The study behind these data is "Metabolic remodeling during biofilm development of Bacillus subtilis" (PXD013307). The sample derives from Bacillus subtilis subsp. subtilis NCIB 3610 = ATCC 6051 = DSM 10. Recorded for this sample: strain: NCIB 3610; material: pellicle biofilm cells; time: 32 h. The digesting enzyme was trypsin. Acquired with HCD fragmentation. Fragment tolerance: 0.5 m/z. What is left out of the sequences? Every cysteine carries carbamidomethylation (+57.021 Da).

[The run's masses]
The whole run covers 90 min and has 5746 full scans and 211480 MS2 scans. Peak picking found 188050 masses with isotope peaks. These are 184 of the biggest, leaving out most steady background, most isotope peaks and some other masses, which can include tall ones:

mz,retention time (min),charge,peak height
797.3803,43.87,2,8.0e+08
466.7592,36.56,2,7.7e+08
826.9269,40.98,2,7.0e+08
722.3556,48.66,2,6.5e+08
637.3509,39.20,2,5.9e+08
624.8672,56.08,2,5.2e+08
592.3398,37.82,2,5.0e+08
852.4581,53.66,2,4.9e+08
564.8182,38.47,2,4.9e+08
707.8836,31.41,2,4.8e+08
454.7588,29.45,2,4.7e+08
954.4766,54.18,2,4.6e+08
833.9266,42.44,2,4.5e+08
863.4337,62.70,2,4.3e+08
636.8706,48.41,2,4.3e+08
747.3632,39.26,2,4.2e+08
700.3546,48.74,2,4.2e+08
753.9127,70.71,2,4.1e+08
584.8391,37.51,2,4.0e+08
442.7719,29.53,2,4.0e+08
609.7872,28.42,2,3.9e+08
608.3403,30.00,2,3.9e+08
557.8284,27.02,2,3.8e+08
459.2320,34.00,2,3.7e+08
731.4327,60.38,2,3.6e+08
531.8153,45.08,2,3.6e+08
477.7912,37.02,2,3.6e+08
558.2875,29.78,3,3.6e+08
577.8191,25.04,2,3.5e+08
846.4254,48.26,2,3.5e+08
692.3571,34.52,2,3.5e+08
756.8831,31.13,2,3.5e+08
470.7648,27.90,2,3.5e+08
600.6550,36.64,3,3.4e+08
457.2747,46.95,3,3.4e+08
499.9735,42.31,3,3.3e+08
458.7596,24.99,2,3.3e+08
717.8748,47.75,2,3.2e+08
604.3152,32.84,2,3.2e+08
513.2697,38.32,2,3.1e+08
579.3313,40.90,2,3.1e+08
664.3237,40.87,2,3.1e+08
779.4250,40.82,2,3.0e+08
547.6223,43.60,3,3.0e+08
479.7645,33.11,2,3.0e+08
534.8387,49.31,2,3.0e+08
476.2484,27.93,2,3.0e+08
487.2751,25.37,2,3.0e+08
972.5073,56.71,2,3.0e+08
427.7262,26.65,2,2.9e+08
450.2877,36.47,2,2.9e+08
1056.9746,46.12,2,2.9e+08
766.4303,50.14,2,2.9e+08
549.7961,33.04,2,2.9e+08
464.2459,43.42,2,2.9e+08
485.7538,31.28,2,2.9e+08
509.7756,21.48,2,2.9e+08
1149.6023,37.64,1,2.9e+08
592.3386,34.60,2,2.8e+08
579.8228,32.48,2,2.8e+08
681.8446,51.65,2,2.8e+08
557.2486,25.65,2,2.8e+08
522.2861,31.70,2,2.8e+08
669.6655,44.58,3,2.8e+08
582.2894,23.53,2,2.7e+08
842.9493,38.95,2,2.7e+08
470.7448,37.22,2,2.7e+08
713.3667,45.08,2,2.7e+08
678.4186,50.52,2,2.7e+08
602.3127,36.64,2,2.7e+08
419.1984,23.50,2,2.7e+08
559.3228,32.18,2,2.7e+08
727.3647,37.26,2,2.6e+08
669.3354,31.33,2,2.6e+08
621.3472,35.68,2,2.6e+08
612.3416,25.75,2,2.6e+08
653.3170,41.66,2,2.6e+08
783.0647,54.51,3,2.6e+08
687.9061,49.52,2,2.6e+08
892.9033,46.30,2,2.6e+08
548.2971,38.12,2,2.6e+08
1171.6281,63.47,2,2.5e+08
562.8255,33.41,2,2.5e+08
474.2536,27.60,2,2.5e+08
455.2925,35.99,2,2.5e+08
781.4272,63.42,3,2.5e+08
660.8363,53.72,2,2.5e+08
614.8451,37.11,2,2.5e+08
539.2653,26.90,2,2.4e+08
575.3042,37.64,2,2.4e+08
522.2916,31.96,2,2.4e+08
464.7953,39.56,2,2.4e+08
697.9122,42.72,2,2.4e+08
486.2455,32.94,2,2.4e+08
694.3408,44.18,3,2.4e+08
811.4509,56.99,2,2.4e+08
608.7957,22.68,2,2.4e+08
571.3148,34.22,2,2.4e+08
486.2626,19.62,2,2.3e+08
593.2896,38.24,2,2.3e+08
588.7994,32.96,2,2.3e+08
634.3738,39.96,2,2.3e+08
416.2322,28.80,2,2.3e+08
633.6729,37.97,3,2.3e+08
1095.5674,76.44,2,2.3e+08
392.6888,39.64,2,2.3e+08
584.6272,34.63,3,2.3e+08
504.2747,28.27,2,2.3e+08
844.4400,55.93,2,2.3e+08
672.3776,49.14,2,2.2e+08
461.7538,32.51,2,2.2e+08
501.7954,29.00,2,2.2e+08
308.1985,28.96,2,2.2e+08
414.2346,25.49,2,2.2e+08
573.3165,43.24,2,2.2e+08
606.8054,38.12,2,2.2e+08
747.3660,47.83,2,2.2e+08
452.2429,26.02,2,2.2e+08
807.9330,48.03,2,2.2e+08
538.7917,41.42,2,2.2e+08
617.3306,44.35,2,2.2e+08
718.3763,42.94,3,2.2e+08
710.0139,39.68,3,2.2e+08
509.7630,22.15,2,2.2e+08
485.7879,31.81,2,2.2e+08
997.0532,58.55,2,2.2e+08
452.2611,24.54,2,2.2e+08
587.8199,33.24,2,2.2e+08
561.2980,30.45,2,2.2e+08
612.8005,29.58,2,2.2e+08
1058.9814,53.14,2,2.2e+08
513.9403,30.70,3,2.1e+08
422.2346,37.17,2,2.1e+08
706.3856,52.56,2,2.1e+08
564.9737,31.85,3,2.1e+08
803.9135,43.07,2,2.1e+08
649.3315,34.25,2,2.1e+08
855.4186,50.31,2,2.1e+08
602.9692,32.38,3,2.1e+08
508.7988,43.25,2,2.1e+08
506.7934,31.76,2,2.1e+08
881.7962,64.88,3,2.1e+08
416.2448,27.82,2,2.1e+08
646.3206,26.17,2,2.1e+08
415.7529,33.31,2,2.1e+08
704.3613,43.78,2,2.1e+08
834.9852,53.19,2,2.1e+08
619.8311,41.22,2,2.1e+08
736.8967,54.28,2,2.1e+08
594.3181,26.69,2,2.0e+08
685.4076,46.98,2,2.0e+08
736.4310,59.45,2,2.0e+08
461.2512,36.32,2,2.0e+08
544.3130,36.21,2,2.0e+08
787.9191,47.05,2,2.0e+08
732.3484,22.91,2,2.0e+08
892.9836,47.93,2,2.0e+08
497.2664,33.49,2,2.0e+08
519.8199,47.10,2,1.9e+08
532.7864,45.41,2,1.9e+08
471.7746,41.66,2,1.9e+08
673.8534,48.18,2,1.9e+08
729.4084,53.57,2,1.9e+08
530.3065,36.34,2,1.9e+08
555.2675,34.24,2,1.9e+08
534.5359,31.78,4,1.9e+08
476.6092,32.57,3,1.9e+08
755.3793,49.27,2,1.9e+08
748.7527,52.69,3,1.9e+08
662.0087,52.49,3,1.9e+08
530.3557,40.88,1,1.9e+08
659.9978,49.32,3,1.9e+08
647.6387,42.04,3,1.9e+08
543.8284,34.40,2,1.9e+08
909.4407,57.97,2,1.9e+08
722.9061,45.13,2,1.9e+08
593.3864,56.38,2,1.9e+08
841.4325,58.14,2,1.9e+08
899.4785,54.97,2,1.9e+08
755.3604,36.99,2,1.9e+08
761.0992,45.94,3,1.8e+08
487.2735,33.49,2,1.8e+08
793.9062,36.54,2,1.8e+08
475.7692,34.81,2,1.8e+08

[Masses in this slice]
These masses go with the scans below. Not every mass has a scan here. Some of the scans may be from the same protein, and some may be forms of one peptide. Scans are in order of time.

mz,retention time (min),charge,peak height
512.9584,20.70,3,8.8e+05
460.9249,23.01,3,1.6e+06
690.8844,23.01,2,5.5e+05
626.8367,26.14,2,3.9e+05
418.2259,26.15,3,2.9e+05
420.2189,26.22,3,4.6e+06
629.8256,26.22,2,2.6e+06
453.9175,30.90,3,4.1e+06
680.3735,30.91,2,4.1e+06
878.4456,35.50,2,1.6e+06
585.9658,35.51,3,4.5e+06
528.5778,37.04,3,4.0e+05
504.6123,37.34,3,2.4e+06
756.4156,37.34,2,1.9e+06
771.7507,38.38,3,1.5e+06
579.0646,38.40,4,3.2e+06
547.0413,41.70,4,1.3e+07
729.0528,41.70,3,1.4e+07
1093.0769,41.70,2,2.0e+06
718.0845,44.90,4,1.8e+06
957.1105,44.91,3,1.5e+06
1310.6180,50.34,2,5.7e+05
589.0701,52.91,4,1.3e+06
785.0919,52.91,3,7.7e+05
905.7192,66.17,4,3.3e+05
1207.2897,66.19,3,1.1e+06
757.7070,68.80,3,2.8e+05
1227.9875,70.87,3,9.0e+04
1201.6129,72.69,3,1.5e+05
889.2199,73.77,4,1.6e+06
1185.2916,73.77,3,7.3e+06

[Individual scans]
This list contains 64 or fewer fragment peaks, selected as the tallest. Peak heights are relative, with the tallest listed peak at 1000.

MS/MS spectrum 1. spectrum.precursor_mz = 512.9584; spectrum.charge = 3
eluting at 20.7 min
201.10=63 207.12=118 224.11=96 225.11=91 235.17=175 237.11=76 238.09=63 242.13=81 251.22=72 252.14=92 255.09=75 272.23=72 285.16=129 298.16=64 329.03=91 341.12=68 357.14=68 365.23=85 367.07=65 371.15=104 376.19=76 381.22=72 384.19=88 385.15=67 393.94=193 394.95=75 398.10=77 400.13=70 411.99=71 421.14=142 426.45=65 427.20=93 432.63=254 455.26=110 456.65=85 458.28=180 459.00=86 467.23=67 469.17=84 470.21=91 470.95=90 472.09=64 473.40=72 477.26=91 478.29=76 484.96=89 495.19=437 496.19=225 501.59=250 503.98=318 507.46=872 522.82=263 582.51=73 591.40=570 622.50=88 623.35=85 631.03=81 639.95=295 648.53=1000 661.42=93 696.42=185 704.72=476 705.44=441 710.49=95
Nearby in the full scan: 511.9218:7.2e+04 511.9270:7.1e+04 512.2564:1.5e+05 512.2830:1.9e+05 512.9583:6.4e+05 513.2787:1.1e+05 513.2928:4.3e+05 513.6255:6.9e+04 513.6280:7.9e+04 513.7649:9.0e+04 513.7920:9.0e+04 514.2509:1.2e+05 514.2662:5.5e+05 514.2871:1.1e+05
Rank 1: KLNHEELTQLRR
Est. probability: 99%
Lower-ranked matches: none found
Interpreted peaks:
y10 2+: 648.53
y9 2+: 591.40
y11 2+: 704.72
y8 2+: 522.82
b7 2+ or y10 3+: 432.63
y6 2+: 393.94
y7 2+: 458.28
b2-H2O: 224.11
b5: 622.50
b2: 242.13
b6 2+: 376.19

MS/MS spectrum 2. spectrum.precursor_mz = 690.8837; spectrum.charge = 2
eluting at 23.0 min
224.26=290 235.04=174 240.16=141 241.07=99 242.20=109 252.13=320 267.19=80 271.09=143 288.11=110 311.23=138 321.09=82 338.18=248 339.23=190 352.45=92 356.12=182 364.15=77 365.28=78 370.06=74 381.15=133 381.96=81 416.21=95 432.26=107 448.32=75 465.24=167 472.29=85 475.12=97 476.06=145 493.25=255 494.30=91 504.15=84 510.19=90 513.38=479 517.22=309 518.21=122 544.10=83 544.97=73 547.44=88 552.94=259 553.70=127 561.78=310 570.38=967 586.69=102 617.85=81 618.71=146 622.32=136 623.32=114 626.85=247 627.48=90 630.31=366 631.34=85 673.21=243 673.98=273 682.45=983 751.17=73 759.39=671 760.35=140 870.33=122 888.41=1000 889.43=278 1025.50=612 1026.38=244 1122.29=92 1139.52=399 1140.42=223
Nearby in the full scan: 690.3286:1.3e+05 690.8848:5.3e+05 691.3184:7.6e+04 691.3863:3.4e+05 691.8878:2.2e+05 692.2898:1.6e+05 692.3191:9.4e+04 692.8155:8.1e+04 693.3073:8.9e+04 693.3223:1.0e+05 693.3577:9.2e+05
Compared with scan 1, this peptide measures about 156.10 Da lighter. Recurring here: that scan's b2 and b5. Shifted by that mass, divided by the ion's charge: scan 1's y9 2+ to 513.38 (y8 2+ here), y10 2+ to 570.38 (y9 2+ here), y11 2+ to 626.85 (y10 2+ here).
Rank 1: KLNHEELTQLR
Est. probability: 99%
Lower-ranked matches: none found
Interpreted peaks:
y7: 888.41
y9 2+: 570.38
y6: 759.39
y8: 1025.50
y8 2+: 513.38
y9: 1139.52
y5: 630.31
y4: 517.22
y7 isotope: 889.43
b4: 493.25
b3-H2O: 338.18
y10 2+: 626.85
y8 isotope: 1026.38
y9 isotope: 1140.42
b3: 356.12
a4: 465.24
y2-NH3: 271.09
y6 isotope: 760.35
b5: 622.32
y4 isotope: 518.21
y2: 288.11
b2: 242.20
b4-H2O: 475.12
y3: 416.21
b4 isotope: 494.30
y5 isotope: 631.34
b6: 751.17

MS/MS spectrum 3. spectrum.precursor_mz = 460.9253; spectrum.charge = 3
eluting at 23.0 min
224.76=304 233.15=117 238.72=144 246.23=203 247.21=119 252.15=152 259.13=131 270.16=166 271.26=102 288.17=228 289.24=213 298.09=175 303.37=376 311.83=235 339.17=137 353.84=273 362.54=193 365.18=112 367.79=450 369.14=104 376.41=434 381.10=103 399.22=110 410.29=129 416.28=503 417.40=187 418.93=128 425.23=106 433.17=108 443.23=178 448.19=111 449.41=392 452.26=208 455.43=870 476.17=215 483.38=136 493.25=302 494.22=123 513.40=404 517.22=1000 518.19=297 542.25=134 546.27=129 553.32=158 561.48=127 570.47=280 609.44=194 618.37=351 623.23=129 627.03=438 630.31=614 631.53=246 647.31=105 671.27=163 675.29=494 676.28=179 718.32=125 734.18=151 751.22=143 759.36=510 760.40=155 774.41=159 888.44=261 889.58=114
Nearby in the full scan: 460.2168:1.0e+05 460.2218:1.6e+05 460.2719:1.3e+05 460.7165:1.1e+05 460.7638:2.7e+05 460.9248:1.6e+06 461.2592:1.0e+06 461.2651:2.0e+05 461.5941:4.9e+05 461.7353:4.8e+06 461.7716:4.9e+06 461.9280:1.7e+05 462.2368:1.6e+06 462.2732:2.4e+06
The same neutral mass as scan 2, in a different charge state and at about the same time. The peaks in common include scan 2's y3, y4, y5, y6, y7, y8 2+, y9 2+ and y10 2+.
Rank 1: KLNHEELTQLR
Est. probability: 99%
Lower-ranked matches: none found
Interpreted peaks:
y4: 517.22
y5: 630.31
y6: 759.36
y3: 416.28
y10 2+: 627.03
b6 2+: 376.41
y8 2+: 513.40
b4: 493.25
y4 isotope: 518.19
y9 2+: 570.47
y7: 888.44
b5 2+: 311.83
y2: 288.17
y3 isotope: 417.40
y2-H2O: 270.16
y6 isotope: 760.40
b3-NH3: 339.17
b8 2+: 483.38
y4 2+: 259.13
b4 isotope: 494.22
y7 isotope: 889.58
y3-NH3: 399.22
b7 2+: 433.17

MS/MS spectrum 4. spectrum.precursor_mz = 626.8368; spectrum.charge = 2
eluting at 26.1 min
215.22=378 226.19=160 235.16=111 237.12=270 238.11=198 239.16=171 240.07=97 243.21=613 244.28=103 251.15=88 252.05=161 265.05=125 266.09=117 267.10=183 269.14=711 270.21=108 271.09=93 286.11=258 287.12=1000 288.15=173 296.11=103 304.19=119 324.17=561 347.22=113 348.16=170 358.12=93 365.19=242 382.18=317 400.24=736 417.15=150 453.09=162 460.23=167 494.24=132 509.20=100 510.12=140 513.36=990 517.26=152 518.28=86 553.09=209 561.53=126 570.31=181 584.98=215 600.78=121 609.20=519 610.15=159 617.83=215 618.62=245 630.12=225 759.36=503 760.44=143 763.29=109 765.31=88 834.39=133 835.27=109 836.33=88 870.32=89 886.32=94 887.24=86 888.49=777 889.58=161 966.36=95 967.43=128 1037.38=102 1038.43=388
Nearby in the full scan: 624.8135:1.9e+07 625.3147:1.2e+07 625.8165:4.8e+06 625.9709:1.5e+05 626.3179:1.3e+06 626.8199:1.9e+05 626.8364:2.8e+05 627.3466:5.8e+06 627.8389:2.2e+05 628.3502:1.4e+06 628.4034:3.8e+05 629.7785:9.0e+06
Against scan 2, this peptide measures about 128.09 Da lighter. Recurring here: that scan's y2, y4, y6, y7, y8 2+ and y9 2+. Shifted by that mass: that scan's b4 to 365.19 (b3 here), b5 to 494.24 (b4 here).
Rank 1: LNHEELTQLR
Est. probability: 99%
Lower-ranked matches: none found
Interpreted peaks:
y8 2+: 513.36
y7: 888.49
y6: 759.36
b3: 365.19
precursor-H2O 2+: 617.83
y9 2+: 570.31
y2: 288.15
b3-NH3: 348.16
y7 isotope: 889.58
y4: 517.26
y6 isotope: 760.44
b4: 494.24
b3-H2O: 347.22

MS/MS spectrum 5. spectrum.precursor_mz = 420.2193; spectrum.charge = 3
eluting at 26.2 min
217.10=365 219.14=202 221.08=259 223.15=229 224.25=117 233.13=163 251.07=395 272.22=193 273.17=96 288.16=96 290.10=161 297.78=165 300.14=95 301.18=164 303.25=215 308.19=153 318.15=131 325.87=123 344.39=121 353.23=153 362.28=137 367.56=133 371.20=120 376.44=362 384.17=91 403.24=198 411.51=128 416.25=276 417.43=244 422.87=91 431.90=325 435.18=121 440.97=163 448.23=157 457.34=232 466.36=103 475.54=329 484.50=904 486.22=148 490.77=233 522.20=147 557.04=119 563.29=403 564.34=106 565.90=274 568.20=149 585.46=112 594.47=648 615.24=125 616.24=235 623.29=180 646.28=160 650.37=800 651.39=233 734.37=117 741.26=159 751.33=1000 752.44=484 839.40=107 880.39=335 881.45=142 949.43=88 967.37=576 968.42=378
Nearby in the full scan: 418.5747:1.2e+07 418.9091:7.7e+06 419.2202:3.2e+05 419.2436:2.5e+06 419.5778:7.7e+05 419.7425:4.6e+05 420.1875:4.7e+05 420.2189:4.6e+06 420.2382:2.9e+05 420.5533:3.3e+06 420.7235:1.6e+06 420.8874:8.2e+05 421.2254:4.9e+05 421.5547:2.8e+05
Rank 1: AGYSETSFIRK
Est. probability: 99%
Lower-ranked matches: none found
Interpreted peaks:
y6: 751.33
y8 2+: 484.50
y5: 650.37
y10 2+: 594.47
y8: 967.37
y6 isotope: 752.44
y4: 563.29
y6 3+: 251.07
y8 isotope: 968.42
y6 2+: 376.44
y7: 880.39
y3: 416.25
y9 2+: 565.90
y5 isotope: 651.39
y2: 303.25
y7 2+: 440.97
y7 isotope: 881.45
y5 2+: 325.87
y6-NH3: 734.37
y4 isotope: 564.34

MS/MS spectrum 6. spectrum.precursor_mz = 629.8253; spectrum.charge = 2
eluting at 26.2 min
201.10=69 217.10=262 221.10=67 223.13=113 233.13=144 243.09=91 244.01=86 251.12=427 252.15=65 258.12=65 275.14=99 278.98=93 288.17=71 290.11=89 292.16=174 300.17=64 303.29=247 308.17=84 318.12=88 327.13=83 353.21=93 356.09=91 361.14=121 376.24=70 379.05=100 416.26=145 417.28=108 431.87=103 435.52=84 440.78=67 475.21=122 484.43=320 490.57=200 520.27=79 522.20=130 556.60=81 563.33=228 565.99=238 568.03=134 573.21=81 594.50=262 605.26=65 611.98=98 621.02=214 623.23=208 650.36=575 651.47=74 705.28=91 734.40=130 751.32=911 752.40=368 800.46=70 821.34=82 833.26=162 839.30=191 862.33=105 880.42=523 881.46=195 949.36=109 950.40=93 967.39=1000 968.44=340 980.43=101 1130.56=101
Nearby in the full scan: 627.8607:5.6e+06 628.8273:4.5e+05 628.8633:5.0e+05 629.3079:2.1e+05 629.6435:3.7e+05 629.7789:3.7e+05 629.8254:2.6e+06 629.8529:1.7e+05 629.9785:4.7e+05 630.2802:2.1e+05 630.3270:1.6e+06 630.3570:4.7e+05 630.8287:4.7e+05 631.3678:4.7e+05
Same neutral mass as scan 5, at another charge and at about the same time. The peaks in common include scan 5's y6, y6 2+, y7, y7 2+, y8, y8 2+, y9 2+ and y10 2+.
Rank 1: AGYSETSFIRK
Est. probability: 99%
Lower-ranked matches: none found
Interpreted peaks:
y8: 967.39
y6: 751.32
y5: 650.36
y7: 880.42
y6 isotope: 752.40
y8 isotope: 968.44
y8 2+: 484.43
y10 2+: 594.50
y2: 303.29
y9 2+: 565.99
y4: 563.33
precursor-H2O 2+: 621.02
y7 isotope: 881.46
b3: 292.16
y3: 416.26
y6-NH3: 734.40
b4-H2O: 361.14
y9: 1130.56
b4: 379.05
y5 isotope: 651.47
y6 2+: 376.24
y7 2+: 440.78

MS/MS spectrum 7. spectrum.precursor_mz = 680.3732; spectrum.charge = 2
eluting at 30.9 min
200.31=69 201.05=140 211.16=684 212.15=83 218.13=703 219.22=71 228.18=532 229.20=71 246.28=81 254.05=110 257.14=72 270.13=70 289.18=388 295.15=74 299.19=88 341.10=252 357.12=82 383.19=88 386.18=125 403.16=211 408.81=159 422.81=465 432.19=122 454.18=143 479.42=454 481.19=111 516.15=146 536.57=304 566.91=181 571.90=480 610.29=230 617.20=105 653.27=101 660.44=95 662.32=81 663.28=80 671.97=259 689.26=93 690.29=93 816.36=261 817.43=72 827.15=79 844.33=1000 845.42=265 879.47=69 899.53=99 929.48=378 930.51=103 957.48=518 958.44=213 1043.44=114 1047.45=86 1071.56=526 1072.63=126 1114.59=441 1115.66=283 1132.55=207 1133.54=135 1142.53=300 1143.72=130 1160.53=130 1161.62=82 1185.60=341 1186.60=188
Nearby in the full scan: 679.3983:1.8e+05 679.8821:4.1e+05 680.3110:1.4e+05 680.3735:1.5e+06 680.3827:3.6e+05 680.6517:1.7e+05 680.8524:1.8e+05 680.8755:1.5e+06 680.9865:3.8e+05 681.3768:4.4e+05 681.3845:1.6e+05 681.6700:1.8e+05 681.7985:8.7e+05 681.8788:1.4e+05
Rank 1: ARPGVEAYLNAAK
Est. probability: 99%
Lower-ranked matches: none found
Interpreted peaks:
b8: 844.33
y2: 218.13
b2-NH3: 211.16
b2: 228.18
b10: 1071.56
b9: 957.48
b11 2+: 571.90
b8 2+: 422.81
b9 2+: 479.42
y3: 289.18
b11: 1142.53
b8 isotope: 845.42
a8: 816.36
b7 2+: 341.10
b6: 610.29
b9 isotope: 958.44
y4: 403.16
y11: 1132.55
y11 2+: 566.91
y5: 516.15
y2-NH3: 201.05
y11 isotope: 1133.54
b11 isotope: 1143.72
b10 isotope: 1072.63
y4-NH3: 386.18
b5: 481.19
y6-NH3: 662.32
y8: 879.47

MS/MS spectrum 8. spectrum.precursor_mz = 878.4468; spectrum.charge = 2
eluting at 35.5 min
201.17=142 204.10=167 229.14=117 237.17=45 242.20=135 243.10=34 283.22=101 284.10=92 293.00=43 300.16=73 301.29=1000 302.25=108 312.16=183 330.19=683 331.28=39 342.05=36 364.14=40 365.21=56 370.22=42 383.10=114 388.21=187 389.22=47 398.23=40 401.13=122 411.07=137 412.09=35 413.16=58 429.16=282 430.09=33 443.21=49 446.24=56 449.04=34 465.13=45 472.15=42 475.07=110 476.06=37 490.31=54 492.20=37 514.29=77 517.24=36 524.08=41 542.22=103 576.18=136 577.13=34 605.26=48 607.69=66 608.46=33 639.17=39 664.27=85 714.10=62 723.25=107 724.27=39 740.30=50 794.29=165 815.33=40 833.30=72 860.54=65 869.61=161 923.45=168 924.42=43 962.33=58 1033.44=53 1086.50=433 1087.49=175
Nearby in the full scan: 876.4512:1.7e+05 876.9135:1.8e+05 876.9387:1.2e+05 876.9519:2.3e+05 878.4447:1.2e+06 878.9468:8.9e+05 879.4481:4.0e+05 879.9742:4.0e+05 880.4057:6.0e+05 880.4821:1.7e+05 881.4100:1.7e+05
Rank 1: EAEVLKYEAFTSSPGK
Est. probability: 99%
Lower-ranked matches: none found
Interpreted peaks:
y3: 301.29
b3: 330.19
y10: 1086.50
b4: 429.16
y4: 388.21
b3-H2O: 312.16
y10 isotope: 1087.49
y9: 923.45
y2: 204.10
y8: 794.29
precursor-H2O 2+: 869.61
b2: 201.17
b4-H2O: 411.07
y6: 576.18
a4: 401.13
y5: 475.07
y7: 723.25
b5: 542.22
y3-H2O: 283.22
y12 2+: 664.27
a5: 514.29
b7: 833.30
b8: 962.33
b9: 1033.44
y4 isotope: 389.22
y9 isotope: 924.42
y4-H2O: 370.22
b7-H2O: 815.33
y7 isotope: 724.27
y5 isotope: 476.06
b4-H2O isotope: 412.09
y6 isotope: 577.13
b4 isotope: 430.09

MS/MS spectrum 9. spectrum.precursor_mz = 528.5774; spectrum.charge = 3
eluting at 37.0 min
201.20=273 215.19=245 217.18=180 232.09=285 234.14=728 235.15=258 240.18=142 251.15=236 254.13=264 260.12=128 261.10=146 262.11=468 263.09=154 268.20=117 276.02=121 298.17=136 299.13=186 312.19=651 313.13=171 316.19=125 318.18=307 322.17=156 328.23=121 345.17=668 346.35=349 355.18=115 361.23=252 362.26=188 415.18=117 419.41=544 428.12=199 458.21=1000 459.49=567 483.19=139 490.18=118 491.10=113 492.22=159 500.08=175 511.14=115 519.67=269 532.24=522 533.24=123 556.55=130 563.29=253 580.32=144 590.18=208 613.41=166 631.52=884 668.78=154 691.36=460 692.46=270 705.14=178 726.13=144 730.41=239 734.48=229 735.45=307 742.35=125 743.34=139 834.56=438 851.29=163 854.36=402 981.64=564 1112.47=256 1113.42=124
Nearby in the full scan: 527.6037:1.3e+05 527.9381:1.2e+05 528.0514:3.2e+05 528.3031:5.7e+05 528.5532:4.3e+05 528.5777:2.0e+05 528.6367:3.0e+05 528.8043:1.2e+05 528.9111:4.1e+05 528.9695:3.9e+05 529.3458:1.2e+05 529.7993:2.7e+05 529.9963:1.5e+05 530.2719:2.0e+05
Rank 1: VTGTLMFEDYDHR
Est. probability: 99%
Lower-ranked matches: none found
Interpreted peaks:
y2: 312.19
y7: 981.64
y6: 834.56
b2: 201.20
y8: 1112.47
y4: 590.18
y9 2+: 613.41
b3-H2O: 240.18
y8 isotope: 1113.42

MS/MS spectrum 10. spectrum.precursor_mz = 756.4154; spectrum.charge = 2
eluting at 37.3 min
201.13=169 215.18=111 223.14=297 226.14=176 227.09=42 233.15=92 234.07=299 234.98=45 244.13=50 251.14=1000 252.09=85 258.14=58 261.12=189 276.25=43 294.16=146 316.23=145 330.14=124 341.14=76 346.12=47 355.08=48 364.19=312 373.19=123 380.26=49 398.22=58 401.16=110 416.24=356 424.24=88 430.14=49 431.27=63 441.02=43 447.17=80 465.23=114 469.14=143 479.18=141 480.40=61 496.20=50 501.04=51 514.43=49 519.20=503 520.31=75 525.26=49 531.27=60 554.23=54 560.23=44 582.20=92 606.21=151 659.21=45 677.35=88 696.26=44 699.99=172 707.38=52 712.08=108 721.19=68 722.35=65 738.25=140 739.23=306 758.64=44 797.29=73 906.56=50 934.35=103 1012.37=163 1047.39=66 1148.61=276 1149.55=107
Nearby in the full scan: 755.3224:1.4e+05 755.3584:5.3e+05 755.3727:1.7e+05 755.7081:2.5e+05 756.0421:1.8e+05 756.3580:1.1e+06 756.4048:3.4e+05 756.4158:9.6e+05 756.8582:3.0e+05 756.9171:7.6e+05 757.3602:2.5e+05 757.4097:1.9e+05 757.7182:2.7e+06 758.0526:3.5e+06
Rank 1: IHITLEQASPQFK
Est. probability: 99%
Lower-ranked matches: none found
Interpreted peaks:
b2: 251.14
y4: 519.20
b3: 364.19
b2-NH3: 234.07
a2: 223.14
y10: 1148.61
y12 2+: 699.99
y5: 606.21
y2: 294.16
y6-H2O 2+: 330.14
b4: 465.23
y10 isotope: 1149.55
y8: 934.35
b2-H2O: 233.15
y6: 677.35
b4-H2O: 447.17
y4 isotope: 520.31
y9: 1047.39
b6: 707.38
b8: 906.56
b3-H2O: 346.12
y6-H2O: 659.21
b5-H2O: 560.23

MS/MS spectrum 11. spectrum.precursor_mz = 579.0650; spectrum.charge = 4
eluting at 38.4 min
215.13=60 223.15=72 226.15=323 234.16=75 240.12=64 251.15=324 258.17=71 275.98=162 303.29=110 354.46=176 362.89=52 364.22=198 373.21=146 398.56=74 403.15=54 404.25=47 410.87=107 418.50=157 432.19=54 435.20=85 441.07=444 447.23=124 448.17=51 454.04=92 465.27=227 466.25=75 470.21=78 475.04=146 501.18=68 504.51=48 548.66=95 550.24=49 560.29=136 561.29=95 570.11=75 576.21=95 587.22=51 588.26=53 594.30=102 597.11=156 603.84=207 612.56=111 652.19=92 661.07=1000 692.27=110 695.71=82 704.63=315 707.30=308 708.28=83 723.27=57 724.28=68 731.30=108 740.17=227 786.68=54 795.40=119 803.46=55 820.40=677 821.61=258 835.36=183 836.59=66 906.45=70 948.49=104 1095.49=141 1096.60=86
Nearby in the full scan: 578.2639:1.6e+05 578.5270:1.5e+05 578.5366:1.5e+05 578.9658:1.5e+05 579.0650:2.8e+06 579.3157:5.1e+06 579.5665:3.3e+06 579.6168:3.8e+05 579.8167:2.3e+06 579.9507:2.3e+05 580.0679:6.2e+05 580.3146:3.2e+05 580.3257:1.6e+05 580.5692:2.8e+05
Against scan 10, this peptide measures about 801.41 Da heavier. Shared peaks include that scan's b2, b3, b4, b6 and b8. Moved by the same mass: that scan's y2 to 1095.49 (y9 here).
Rank 1: IHITLEQASPQFKPFTGDRK
Est. probability: 99%
Lower-ranked matches: none found
Interpreted peaks:
y11 2+: 661.07
y7: 820.40
y11 3+: 441.07
b2: 251.15
y12 2+: 704.63
b6: 707.30
b4: 465.27
y13 2+: 740.17
b3: 364.22
b7: 835.36
b6 2+: 354.46
b7 2+ or y3: 418.50
y4 or y8 2+: 475.04
y9: 1095.49
b5-H2O: 560.29
b4-H2O: 447.23
y10 2+: 612.56
y2: 303.29
y7 2+: 410.87
y8 or b17 2+: 948.49
y5: 576.21
b8 2+: 454.04
y9 isotope: 1096.60
b6 isotope: 708.28
b4 isotope: 466.25
a2: 223.15
b8: 906.45
y6: 723.27
y7-NH3: 803.46
b4-H2O isotope: 448.17

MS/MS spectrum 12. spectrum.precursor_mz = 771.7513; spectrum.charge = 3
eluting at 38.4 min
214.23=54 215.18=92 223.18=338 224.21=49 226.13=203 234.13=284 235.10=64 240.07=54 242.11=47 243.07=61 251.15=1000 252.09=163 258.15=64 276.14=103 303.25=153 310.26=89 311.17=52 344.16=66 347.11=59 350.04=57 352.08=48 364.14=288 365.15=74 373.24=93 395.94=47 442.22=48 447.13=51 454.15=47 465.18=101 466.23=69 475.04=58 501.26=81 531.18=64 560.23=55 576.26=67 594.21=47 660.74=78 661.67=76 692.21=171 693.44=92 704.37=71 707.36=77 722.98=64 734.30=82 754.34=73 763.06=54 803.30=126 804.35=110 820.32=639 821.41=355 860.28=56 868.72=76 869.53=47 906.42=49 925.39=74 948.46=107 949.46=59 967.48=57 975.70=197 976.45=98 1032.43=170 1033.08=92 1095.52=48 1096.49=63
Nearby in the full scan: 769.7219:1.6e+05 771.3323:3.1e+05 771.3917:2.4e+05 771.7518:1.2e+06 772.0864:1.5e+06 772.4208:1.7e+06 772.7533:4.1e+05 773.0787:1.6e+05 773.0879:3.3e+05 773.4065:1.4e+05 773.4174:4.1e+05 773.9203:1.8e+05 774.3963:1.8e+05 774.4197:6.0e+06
Same neutral mass as scan 11, in a different charge state and at about the same time. The peaks in common include that scan's b6, b8, y2, y5, y7, y9, y11 2+ and y12 2+.
Rank 1: IHITLEQASPQFKPFTGDRK
Est. probability: 99%
Lower-ranked matches: none found
Interpreted peaks:
b2: 251.15
y7: 820.32
y7 isotope: 821.41
a2: 223.18
b3: 364.14
y17 2+: 975.70
y18 2+: 1032.43
y2: 303.25
y7-NH3: 803.30
y8: 948.46
b4: 465.18
b9-NH3: 976.45
y19 3+: 734.30
y11 2+: 660.74
b6: 707.36
b3 isotope: 365.15
y12 2+: 704.37
y5: 576.26
y8 isotope: 949.46
b8: 906.42
y9: 1095.52

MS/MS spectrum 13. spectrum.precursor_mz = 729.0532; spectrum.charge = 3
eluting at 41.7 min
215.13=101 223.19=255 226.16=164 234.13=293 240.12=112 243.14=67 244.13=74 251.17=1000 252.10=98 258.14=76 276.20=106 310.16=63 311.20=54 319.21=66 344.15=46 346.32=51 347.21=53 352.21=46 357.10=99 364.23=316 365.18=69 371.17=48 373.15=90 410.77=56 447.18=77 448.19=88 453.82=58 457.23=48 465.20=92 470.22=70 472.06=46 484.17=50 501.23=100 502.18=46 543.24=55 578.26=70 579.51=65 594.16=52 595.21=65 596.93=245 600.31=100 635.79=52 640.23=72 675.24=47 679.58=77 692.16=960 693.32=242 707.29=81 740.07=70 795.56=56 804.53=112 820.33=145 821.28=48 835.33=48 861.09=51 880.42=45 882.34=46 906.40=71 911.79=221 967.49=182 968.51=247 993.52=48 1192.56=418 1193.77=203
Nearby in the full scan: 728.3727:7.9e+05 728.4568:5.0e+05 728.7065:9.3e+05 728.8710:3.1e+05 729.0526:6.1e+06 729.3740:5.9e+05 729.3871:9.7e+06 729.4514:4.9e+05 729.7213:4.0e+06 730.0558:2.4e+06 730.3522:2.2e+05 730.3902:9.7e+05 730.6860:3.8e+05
Against scan 11, the neutral mass is about 128.09 Da lighter. Recurring here: scan 11's b2, b3, b4, b6, b7, b8 and b8 2+. Moved by the same mass, divided by the ion's charge: scan 11's y5 to 448.19 (y4 here), y6 to 595.21 (y5 here), y7 to 692.16 (y6 here), y9 to 967.49 (y8 here), y11 2+ to 596.93 (y10 2+ here).
Rank 1: IHITLEQASPQFKPFTGDR
Est. probability: 99%
Lower-ranked matches: none found
Interpreted peaks:
b2: 251.17
y6: 692.16
y10: 1192.56
b3: 364.23
b2-NH3: 234.13
a2: 223.19
y10 2+: 596.93
y6 isotope: 693.32
y16 2+ or b16-NH3 2+: 911.79
y8: 967.49
y7: 820.33
y14 2+: 804.53
b4: 465.20
y4: 448.19
b6: 707.29
b4-H2O: 447.18
b8: 906.40
y13 2+: 740.07
b3 isotope: 365.18
y5: 595.21
b8 2+: 453.82
y7 2+: 410.77
y8 2+: 484.17
b9: 993.52
b7: 835.33
y7 isotope: 821.28
y6-NH3: 675.24

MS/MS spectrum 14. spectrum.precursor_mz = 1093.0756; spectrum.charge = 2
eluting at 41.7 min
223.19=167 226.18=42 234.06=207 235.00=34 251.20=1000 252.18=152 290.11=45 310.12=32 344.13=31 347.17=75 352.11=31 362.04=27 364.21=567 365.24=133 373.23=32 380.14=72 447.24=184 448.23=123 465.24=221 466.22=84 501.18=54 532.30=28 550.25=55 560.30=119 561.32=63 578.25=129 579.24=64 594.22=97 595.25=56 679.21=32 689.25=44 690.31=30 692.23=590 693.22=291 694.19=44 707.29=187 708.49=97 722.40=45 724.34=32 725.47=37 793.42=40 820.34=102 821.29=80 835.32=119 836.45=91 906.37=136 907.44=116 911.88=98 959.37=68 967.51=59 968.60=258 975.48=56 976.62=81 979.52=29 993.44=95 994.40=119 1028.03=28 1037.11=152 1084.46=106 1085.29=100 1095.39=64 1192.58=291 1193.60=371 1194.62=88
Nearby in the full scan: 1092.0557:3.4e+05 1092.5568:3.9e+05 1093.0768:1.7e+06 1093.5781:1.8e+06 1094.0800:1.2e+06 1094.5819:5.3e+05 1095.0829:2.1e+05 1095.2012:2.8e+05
The same neutral mass as scan 13, at another charge and at about the same time. Recurring here: that scan's b7, b8, b9, y5, y6, y7, y8 and y10.
Rank 1: IHITLEQASPQFKPFTGDR
Est. probability: 99%
Lower-ranked matches: none found
Interpreted peaks:
b2: 251.20
y6: 692.23
b3: 364.21
y6 isotope: 693.22
y10: 1192.58
b4: 465.24
b2-NH3: 234.06
b6: 707.29
b4-H2O: 447.24
a2: 223.19
b8: 906.37
b3 isotope: 365.24
b5: 578.25
b5-H2O: 560.30
b7: 835.32
y7: 820.34
b6 isotope: 708.49
b9: 993.44
b4 isotope: 466.22
y3: 347.17
b5 isotope: 579.24
y9: 1095.39
y8: 967.51
b9-H2O: 975.48
y5: 595.25
a5: 550.25
y2: 290.11
b6-H2O: 689.25

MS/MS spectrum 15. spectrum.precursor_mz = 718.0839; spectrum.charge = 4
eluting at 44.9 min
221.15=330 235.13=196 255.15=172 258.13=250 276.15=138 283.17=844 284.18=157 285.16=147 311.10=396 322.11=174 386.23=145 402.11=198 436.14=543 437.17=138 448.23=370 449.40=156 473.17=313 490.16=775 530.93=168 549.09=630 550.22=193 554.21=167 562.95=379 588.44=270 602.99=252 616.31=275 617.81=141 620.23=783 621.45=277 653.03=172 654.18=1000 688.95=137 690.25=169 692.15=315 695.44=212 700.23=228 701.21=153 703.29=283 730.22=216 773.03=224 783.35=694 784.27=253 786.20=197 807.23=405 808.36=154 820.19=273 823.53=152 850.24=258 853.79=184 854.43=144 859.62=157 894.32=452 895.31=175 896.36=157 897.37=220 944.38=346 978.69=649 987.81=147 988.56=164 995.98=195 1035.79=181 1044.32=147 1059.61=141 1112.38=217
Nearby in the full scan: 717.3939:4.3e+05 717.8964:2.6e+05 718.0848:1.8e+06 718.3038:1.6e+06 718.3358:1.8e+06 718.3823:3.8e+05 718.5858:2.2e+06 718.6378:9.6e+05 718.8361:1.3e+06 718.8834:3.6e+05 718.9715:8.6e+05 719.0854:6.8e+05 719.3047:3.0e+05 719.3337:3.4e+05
Rank 1: YFTPGHEMNLCGHATVASLYALCEK
Est. probability: 99%
Lower-ranked matches: none found
Interpreted peaks:
a2: 283.17
y5: 620.23
y6: 783.35
y4: 549.09
y3: 436.14
b2: 311.10
b17 2+: 944.38
b6: 703.29
y6 isotope: 784.27
y2-H2O: 258.13
b13 2+: 773.03
b12-H2O 2+: 695.44
y4 isotope: 550.22
y3 isotope: 437.17
y2: 276.15

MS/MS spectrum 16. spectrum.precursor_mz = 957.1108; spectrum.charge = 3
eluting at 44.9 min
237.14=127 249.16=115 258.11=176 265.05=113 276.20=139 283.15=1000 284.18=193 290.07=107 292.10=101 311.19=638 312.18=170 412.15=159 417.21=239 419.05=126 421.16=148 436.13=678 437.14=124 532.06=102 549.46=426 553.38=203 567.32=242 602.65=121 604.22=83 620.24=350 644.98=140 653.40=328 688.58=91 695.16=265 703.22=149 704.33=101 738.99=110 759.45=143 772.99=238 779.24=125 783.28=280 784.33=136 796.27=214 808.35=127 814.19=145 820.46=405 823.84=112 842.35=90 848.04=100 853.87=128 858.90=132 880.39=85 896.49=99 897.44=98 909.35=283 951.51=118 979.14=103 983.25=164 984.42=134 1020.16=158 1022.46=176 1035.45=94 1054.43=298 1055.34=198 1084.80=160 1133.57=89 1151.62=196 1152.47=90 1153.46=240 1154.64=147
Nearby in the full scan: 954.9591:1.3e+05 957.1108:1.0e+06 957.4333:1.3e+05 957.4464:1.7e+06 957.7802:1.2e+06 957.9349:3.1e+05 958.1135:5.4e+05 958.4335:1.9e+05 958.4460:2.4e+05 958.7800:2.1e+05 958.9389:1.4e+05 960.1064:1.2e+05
The same neutral mass as scan 15, in a different charge state and at about the same time. Shared peaks include scan 15's b2, b6, b13 2+, y2, y3, y5 and y6.
Rank 1: YFTPGHEMNLCGHATVASLYALCEK
Est. probability: 99%
Lower-ranked matches: none found
Interpreted peaks:
a2: 283.15
y3: 436.13
b2: 311.19
y22 3+: 820.46
y5: 620.24
y9: 1054.43
y6: 783.28
y10: 1153.46
b13 2+: 772.99
y9 isotope: 1055.34
y2-H2O: 258.11
b3: 412.15
b6: 703.22
y10 isotope: 1154.64
y2: 276.20
y6 isotope: 784.33
b15 2+: 858.90
b14 2+: 808.35
y3-NH3: 419.05
y3 isotope: 437.14
y7: 896.49

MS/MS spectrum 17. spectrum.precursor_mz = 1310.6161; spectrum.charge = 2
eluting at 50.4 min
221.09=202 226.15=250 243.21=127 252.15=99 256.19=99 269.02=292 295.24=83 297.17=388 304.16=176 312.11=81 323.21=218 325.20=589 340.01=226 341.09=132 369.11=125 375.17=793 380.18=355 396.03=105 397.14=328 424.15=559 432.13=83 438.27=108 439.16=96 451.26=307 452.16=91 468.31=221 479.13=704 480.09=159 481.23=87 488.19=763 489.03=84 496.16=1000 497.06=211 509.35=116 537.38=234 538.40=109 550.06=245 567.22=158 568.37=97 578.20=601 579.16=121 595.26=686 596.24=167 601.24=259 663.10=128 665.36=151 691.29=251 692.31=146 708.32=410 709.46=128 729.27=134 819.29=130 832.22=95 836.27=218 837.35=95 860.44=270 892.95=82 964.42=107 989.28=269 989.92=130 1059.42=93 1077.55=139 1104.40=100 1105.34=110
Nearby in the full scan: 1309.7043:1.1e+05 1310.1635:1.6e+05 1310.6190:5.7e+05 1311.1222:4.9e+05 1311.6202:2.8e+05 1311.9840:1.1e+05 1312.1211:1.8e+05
Rank 1: GNPAGVVLQGDDYTEDEMQIIAER
Est. probability: 99%
Lower-ranked matches: none found
Interpreted peaks:
b6: 496.16
y3: 375.17
y4: 488.19
b6-NH3: 479.13
b7: 595.26
b7-NH3: 578.20
b8: 708.32
b5: 397.14
b3: 269.02
y7: 860.44
y8: 989.28
y5: 601.24
b8-NH3: 691.29
b4: 340.01
b9: 836.27
b6 isotope: 497.06
y2: 304.16
b7 isotope: 596.24
b6-NH3 isotope: 480.09
a7: 567.22
b8-NH3 isotope: 692.31
y6: 729.27
b9-NH3: 819.29
b8 isotope: 709.46
a5: 369.11
b7-NH3 isotope: 579.16
y9: 1104.40
b9 isotope: 837.35
y4 isotope: 489.03
y15 2+: 892.95
a4: 312.11

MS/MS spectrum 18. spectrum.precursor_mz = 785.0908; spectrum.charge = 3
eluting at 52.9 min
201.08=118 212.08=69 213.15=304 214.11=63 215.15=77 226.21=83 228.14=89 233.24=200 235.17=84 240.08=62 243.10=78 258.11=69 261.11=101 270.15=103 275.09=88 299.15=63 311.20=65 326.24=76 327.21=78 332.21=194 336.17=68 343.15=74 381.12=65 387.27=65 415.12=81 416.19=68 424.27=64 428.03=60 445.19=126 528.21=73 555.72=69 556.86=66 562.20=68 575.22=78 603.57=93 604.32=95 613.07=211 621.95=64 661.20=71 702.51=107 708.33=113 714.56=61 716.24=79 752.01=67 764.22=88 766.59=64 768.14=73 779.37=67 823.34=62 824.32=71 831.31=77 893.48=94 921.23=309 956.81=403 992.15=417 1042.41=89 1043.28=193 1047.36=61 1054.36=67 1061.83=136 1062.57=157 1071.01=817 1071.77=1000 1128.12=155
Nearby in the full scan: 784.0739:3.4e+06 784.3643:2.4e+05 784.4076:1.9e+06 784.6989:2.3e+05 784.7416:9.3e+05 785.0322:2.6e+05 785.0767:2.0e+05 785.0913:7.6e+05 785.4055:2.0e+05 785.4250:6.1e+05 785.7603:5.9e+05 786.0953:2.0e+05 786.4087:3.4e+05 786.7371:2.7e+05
Rank 1: VIGTAAGFRPFEYLEEQIGKK
Est. probability: 99%
Lower-ranked matches: none found
Interpreted peaks:
y19 2+: 1071.01
y17 2+: 992.15
y16 2+: 956.81
y15 2+: 921.23
b2: 213.15
y3: 332.21
y4: 445.19
y6: 702.51
b3: 270.15
y18 2+: 1042.41
y2: 275.09
y7: 831.31
b5-H2O: 424.27

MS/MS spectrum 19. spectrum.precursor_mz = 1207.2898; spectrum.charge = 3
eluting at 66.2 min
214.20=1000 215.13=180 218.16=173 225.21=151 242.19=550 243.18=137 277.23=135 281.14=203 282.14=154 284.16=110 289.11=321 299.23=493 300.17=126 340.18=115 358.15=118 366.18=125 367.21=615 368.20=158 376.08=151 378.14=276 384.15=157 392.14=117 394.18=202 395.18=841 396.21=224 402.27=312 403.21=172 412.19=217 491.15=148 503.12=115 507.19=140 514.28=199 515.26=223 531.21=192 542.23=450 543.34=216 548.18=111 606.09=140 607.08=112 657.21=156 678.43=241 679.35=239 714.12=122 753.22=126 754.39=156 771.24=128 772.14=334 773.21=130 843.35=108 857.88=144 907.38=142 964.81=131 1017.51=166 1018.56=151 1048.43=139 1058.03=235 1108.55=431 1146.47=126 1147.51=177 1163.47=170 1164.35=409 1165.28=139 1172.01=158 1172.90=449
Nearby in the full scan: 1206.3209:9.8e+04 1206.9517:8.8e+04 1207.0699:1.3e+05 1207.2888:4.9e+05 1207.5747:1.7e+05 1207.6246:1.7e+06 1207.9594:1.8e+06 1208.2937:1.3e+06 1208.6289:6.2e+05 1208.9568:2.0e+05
Rank 1: QIGLFDDFEVIQTADDVEEVKPNPELYLLAAK
Est. probability: 99%
Lower-ranked matches: none found
Interpreted peaks:
a2: 214.20
b4-NH3 or b7 2+: 395.18
b2: 242.19
b3: 299.23
b5-NH3: 542.23
y20 2+: 1108.55
b10: 1164.35
y3: 289.11
y4: 402.27
y6: 678.43
y19 2+: 1058.03
y5: 515.26
b4: 412.19
b5-NH3 isotope: 543.34
b3-H2O: 281.14
b4-H2O: 394.18
b10-NH3: 1147.51
y2: 218.16
y9: 1017.51
y21 2+: 1172.01
y4-H2O or a4: 384.15
b6-NH3: 657.21
y16 2+: 907.38
b9-NH3 or y19-H2O 2+: 1048.43
b10 isotope: 1165.28
y17 2+: 964.81
b7-H2O: 771.24
b10-H2O: 1146.47

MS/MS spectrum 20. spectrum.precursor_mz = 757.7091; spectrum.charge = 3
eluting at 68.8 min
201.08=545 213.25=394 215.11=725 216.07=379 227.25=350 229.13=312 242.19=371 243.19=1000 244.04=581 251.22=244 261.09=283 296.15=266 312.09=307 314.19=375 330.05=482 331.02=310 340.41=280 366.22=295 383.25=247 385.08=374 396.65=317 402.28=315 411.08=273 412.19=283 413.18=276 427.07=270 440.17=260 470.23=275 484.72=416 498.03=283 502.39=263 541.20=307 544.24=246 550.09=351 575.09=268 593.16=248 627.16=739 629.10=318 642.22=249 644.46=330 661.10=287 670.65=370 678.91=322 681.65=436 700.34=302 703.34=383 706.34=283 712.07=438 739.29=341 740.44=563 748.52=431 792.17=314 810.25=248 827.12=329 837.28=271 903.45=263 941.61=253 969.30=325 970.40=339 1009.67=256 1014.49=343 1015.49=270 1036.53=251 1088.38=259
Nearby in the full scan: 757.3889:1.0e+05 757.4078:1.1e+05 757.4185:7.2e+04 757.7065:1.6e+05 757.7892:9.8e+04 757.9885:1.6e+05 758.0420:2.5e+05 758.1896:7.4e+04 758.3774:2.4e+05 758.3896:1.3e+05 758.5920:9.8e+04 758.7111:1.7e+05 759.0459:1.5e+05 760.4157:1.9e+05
Rank 1: LESMAEMELALLLDHLNSQN
Est. probability: 90%
Lower-ranked matches: none found
Interpreted peaks:
a2: 215.11
y13 2+: 740.44
b3: 330.05
y6: 712.07
y7: 827.12
b7: 792.17
b6: 661.10
y2: 261.09
y5: 575.09
y7-NH3: 810.25
b10-H2O 2+: 544.24

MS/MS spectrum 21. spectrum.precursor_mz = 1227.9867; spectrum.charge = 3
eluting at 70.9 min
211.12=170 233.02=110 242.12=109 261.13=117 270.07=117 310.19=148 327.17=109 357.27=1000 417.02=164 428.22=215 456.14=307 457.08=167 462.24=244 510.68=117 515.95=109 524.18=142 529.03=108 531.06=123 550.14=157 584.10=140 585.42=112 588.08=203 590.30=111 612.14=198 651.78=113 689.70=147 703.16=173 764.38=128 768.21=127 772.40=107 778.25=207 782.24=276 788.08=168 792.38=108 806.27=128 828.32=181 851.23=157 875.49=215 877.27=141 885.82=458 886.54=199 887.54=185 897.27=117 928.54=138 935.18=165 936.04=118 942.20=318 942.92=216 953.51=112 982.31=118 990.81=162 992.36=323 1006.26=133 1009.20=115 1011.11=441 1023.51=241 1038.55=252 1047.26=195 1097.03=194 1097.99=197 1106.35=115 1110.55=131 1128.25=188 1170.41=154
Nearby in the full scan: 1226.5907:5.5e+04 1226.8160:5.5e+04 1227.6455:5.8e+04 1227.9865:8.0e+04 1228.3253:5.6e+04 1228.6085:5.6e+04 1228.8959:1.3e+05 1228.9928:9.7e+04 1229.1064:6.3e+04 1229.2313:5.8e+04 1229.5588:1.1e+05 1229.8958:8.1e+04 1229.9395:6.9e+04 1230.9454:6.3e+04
Rank 1: KLADALGITDEDFHEDLPIVFGSTGIWTAIVPLK
Est. probability: 90%
Lower-ranked matches: none found
Interpreted peaks:
y3: 357.27
b16 2+: 885.82
b17 2+: 942.20
y4: 456.14
b8: 782.24
b19-H2O 2+ or b29 3+: 1038.55
y9-NH3: 1023.51
b4: 428.22
b6: 612.14
b20 2+: 1097.03
b15 2+: 828.32
b18 2+: 990.81
b21 2+: 1170.41
b11-NH3: 1110.55
b2: 242.12

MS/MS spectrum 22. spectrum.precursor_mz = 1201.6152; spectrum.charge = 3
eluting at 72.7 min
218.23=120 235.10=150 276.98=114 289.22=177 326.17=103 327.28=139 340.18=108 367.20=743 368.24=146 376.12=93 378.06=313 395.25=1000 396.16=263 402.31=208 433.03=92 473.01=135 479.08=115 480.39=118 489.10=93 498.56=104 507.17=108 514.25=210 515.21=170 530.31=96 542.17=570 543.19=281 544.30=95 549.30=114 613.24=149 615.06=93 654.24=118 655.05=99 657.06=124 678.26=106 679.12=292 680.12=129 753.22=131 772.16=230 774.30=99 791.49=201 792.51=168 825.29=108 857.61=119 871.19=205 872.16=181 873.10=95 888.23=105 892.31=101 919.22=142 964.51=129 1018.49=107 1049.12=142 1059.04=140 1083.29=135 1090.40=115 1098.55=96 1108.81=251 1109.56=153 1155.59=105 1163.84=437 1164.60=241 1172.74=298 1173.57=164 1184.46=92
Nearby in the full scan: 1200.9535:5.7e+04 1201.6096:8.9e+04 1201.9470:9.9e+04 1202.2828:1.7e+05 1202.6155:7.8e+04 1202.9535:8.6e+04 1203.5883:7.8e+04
Relative to scan 19, this peptide measures about 17.02 Da lighter. Recurring here: scan 19's y2, y3, y4, y6 and y17 2+. Moved by the same mass: scan 19's b4 to 395.25.
Rank 1: [Gln->pyro-Glu]-QIGLFDDFEVIQTADDVEEVKPNPELYLLAAK
Est. probability: 98%
Lower-ranked matches: none found
Interpreted peaks:
b4: 395.25
a4: 367.20
b5: 542.17
y12 2+: 679.12
b4 isotope: 396.16
a5: 514.25
y4: 402.31
y7: 791.49
y3: 289.22
y17 2+: 964.51
y2: 218.23
y15 2+: 857.61
y6: 678.26
y11 2+: 615.06

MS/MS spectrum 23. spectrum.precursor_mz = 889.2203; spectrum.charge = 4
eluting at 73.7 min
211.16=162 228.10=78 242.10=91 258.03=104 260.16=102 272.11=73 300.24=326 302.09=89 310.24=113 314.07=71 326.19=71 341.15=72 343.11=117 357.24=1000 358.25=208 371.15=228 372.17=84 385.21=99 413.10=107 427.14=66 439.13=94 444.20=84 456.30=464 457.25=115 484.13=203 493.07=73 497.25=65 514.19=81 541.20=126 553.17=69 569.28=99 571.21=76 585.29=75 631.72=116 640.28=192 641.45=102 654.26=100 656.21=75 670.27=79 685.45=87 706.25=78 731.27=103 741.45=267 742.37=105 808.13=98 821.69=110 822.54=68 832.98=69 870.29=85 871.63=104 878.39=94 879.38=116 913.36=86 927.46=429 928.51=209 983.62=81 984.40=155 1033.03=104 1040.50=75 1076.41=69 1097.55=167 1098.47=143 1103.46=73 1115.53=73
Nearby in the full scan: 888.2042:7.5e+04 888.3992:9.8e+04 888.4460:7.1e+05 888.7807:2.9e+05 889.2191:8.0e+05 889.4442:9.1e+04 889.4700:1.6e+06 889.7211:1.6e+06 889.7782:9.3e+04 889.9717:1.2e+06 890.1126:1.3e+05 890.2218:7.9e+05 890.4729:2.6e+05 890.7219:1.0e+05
Relative to scan 21, this peptide measures about 128.09 Da lighter. Recurring here: that scan's y3 and y4. Shifted by that mass, divided by the ion's charge: that scan's b4 to 300.24 (b3 here), b6 to 484.13 (b5 here), b8 to 654.26 (b7 here), b17 2+ to 878.39 (b16 2+ here), b20 2+ to 1033.03 (b19 2+ here).
Rank 1: LADALGITDEDFHEDLPIVFGSTGIWTAIVPLK
Est. probability: 99%
Lower-ranked matches: none found
Interpreted peaks:
y3: 357.24
y4: 456.30
y8: 927.46
b3: 300.24
y7: 741.45
b4: 371.15
y8 isotope: 928.51
y3 isotope: 358.25
b5: 484.13
y6: 640.28
y10: 1097.55
y10 isotope: 1098.47
b6: 541.20
a4: 343.11
y4 isotope: 457.25
y7 isotope: 742.37
b19 2+: 1033.03
y2: 260.16
y6 isotope: 641.45
b7: 654.26
y5: 569.28
b16 2+: 878.39
y2-H2O: 242.10
b4 isotope: 372.17
b18 2+: 983.62
y9: 1040.50
a3: 272.11

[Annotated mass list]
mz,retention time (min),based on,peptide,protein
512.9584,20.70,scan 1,KLNHEELTQLRR,yhcW
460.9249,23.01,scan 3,KLNHEELTQLR,yhcW
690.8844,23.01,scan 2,KLNHEELTQLR,yhcW
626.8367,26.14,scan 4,LNHEELTQLR,yhcW
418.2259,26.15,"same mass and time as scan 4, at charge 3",LNHEELTQLR,yhcW
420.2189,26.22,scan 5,AGYSETSFIRK,yfhB
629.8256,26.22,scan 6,AGYSETSFIRK,yfhB
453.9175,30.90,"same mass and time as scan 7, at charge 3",ARPGVEAYLNAAK,yhcW
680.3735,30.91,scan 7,ARPGVEAYLNAAK,yhcW
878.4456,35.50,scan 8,EAEVLKYEAFTSSPGK,yfhB
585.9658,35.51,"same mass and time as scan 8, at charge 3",EAEVLKYEAFTSSPGK,yfhB
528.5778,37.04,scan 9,VTGTLMFEDYDHR,yhcW
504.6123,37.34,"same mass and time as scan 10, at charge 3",IHITLEQASPQFK,yfhB
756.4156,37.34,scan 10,IHITLEQASPQFK,yfhB
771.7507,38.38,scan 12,IHITLEQASPQFKPFTGDRK,yfhB
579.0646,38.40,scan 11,IHITLEQASPQFKPFTGDRK,yfhB
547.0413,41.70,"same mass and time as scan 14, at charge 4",IHITLEQASPQFKPFTGDR,yfhB
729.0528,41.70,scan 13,IHITLEQASPQFKPFTGDR,yfhB
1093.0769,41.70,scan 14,IHITLEQASPQFKPFTGDR,yfhB
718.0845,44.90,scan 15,YFTPGHEMNLCGHATVASLYALCEK,yfhB
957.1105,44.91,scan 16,YFTPGHEMNLCGHATVASLYALCEK,yfhB
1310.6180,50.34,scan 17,GNPAGVVLQGDDYTEDEMQIIAER,yfhB
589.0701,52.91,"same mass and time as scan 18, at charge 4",VIGTAAGFRPFEYLEEQIGKK,yhcW
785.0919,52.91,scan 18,VIGTAAGFRPFEYLEEQIGKK,yhcW
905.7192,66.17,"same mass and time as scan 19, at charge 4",QIGLFDDFEVIQTADDVEEVKPNPELYLLAAK,yhcW
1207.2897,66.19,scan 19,QIGLFDDFEVIQTADDVEEVKPNPELYLLAAK,yhcW
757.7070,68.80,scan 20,LESMAEMELALLLDHLNSQN,yhcW
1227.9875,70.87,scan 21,KLADALGITDEDFHEDLPIVFGSTGIWTAIVPLK,yfhB
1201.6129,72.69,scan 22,[Gln->pyro-Glu]-QIGLFDDFEVIQTADDVEEVKPNPELYLLAAK,yhcW
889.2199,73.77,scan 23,LADALGITDEDFHEDLPIVFGSTGIWTAIVPLK,yfhB
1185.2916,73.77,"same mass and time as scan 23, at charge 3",LADALGITDEDFHEDLPIVFGSTGIWTAIVPLK,yfhB

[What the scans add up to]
- Scans 1, 2, 3, 4, 7, 9, 18, 19, 20 and 22: 8 peptides of Putative phosphatase YhcW (yhcW, P54607). These scans cover residues 43-74, 86-98, 121-152 and 188-220 of its 220 residues.
- Scans 5, 6, 8, 10, 11, 12, 13, 14, 15, 16, 17, 21 and 23: 9 peptides of Uncharacterized isomerase YfhB (yfhB, O31570). These scans cover residues 3-53, 63-87 and 116-169 of its 293 residues.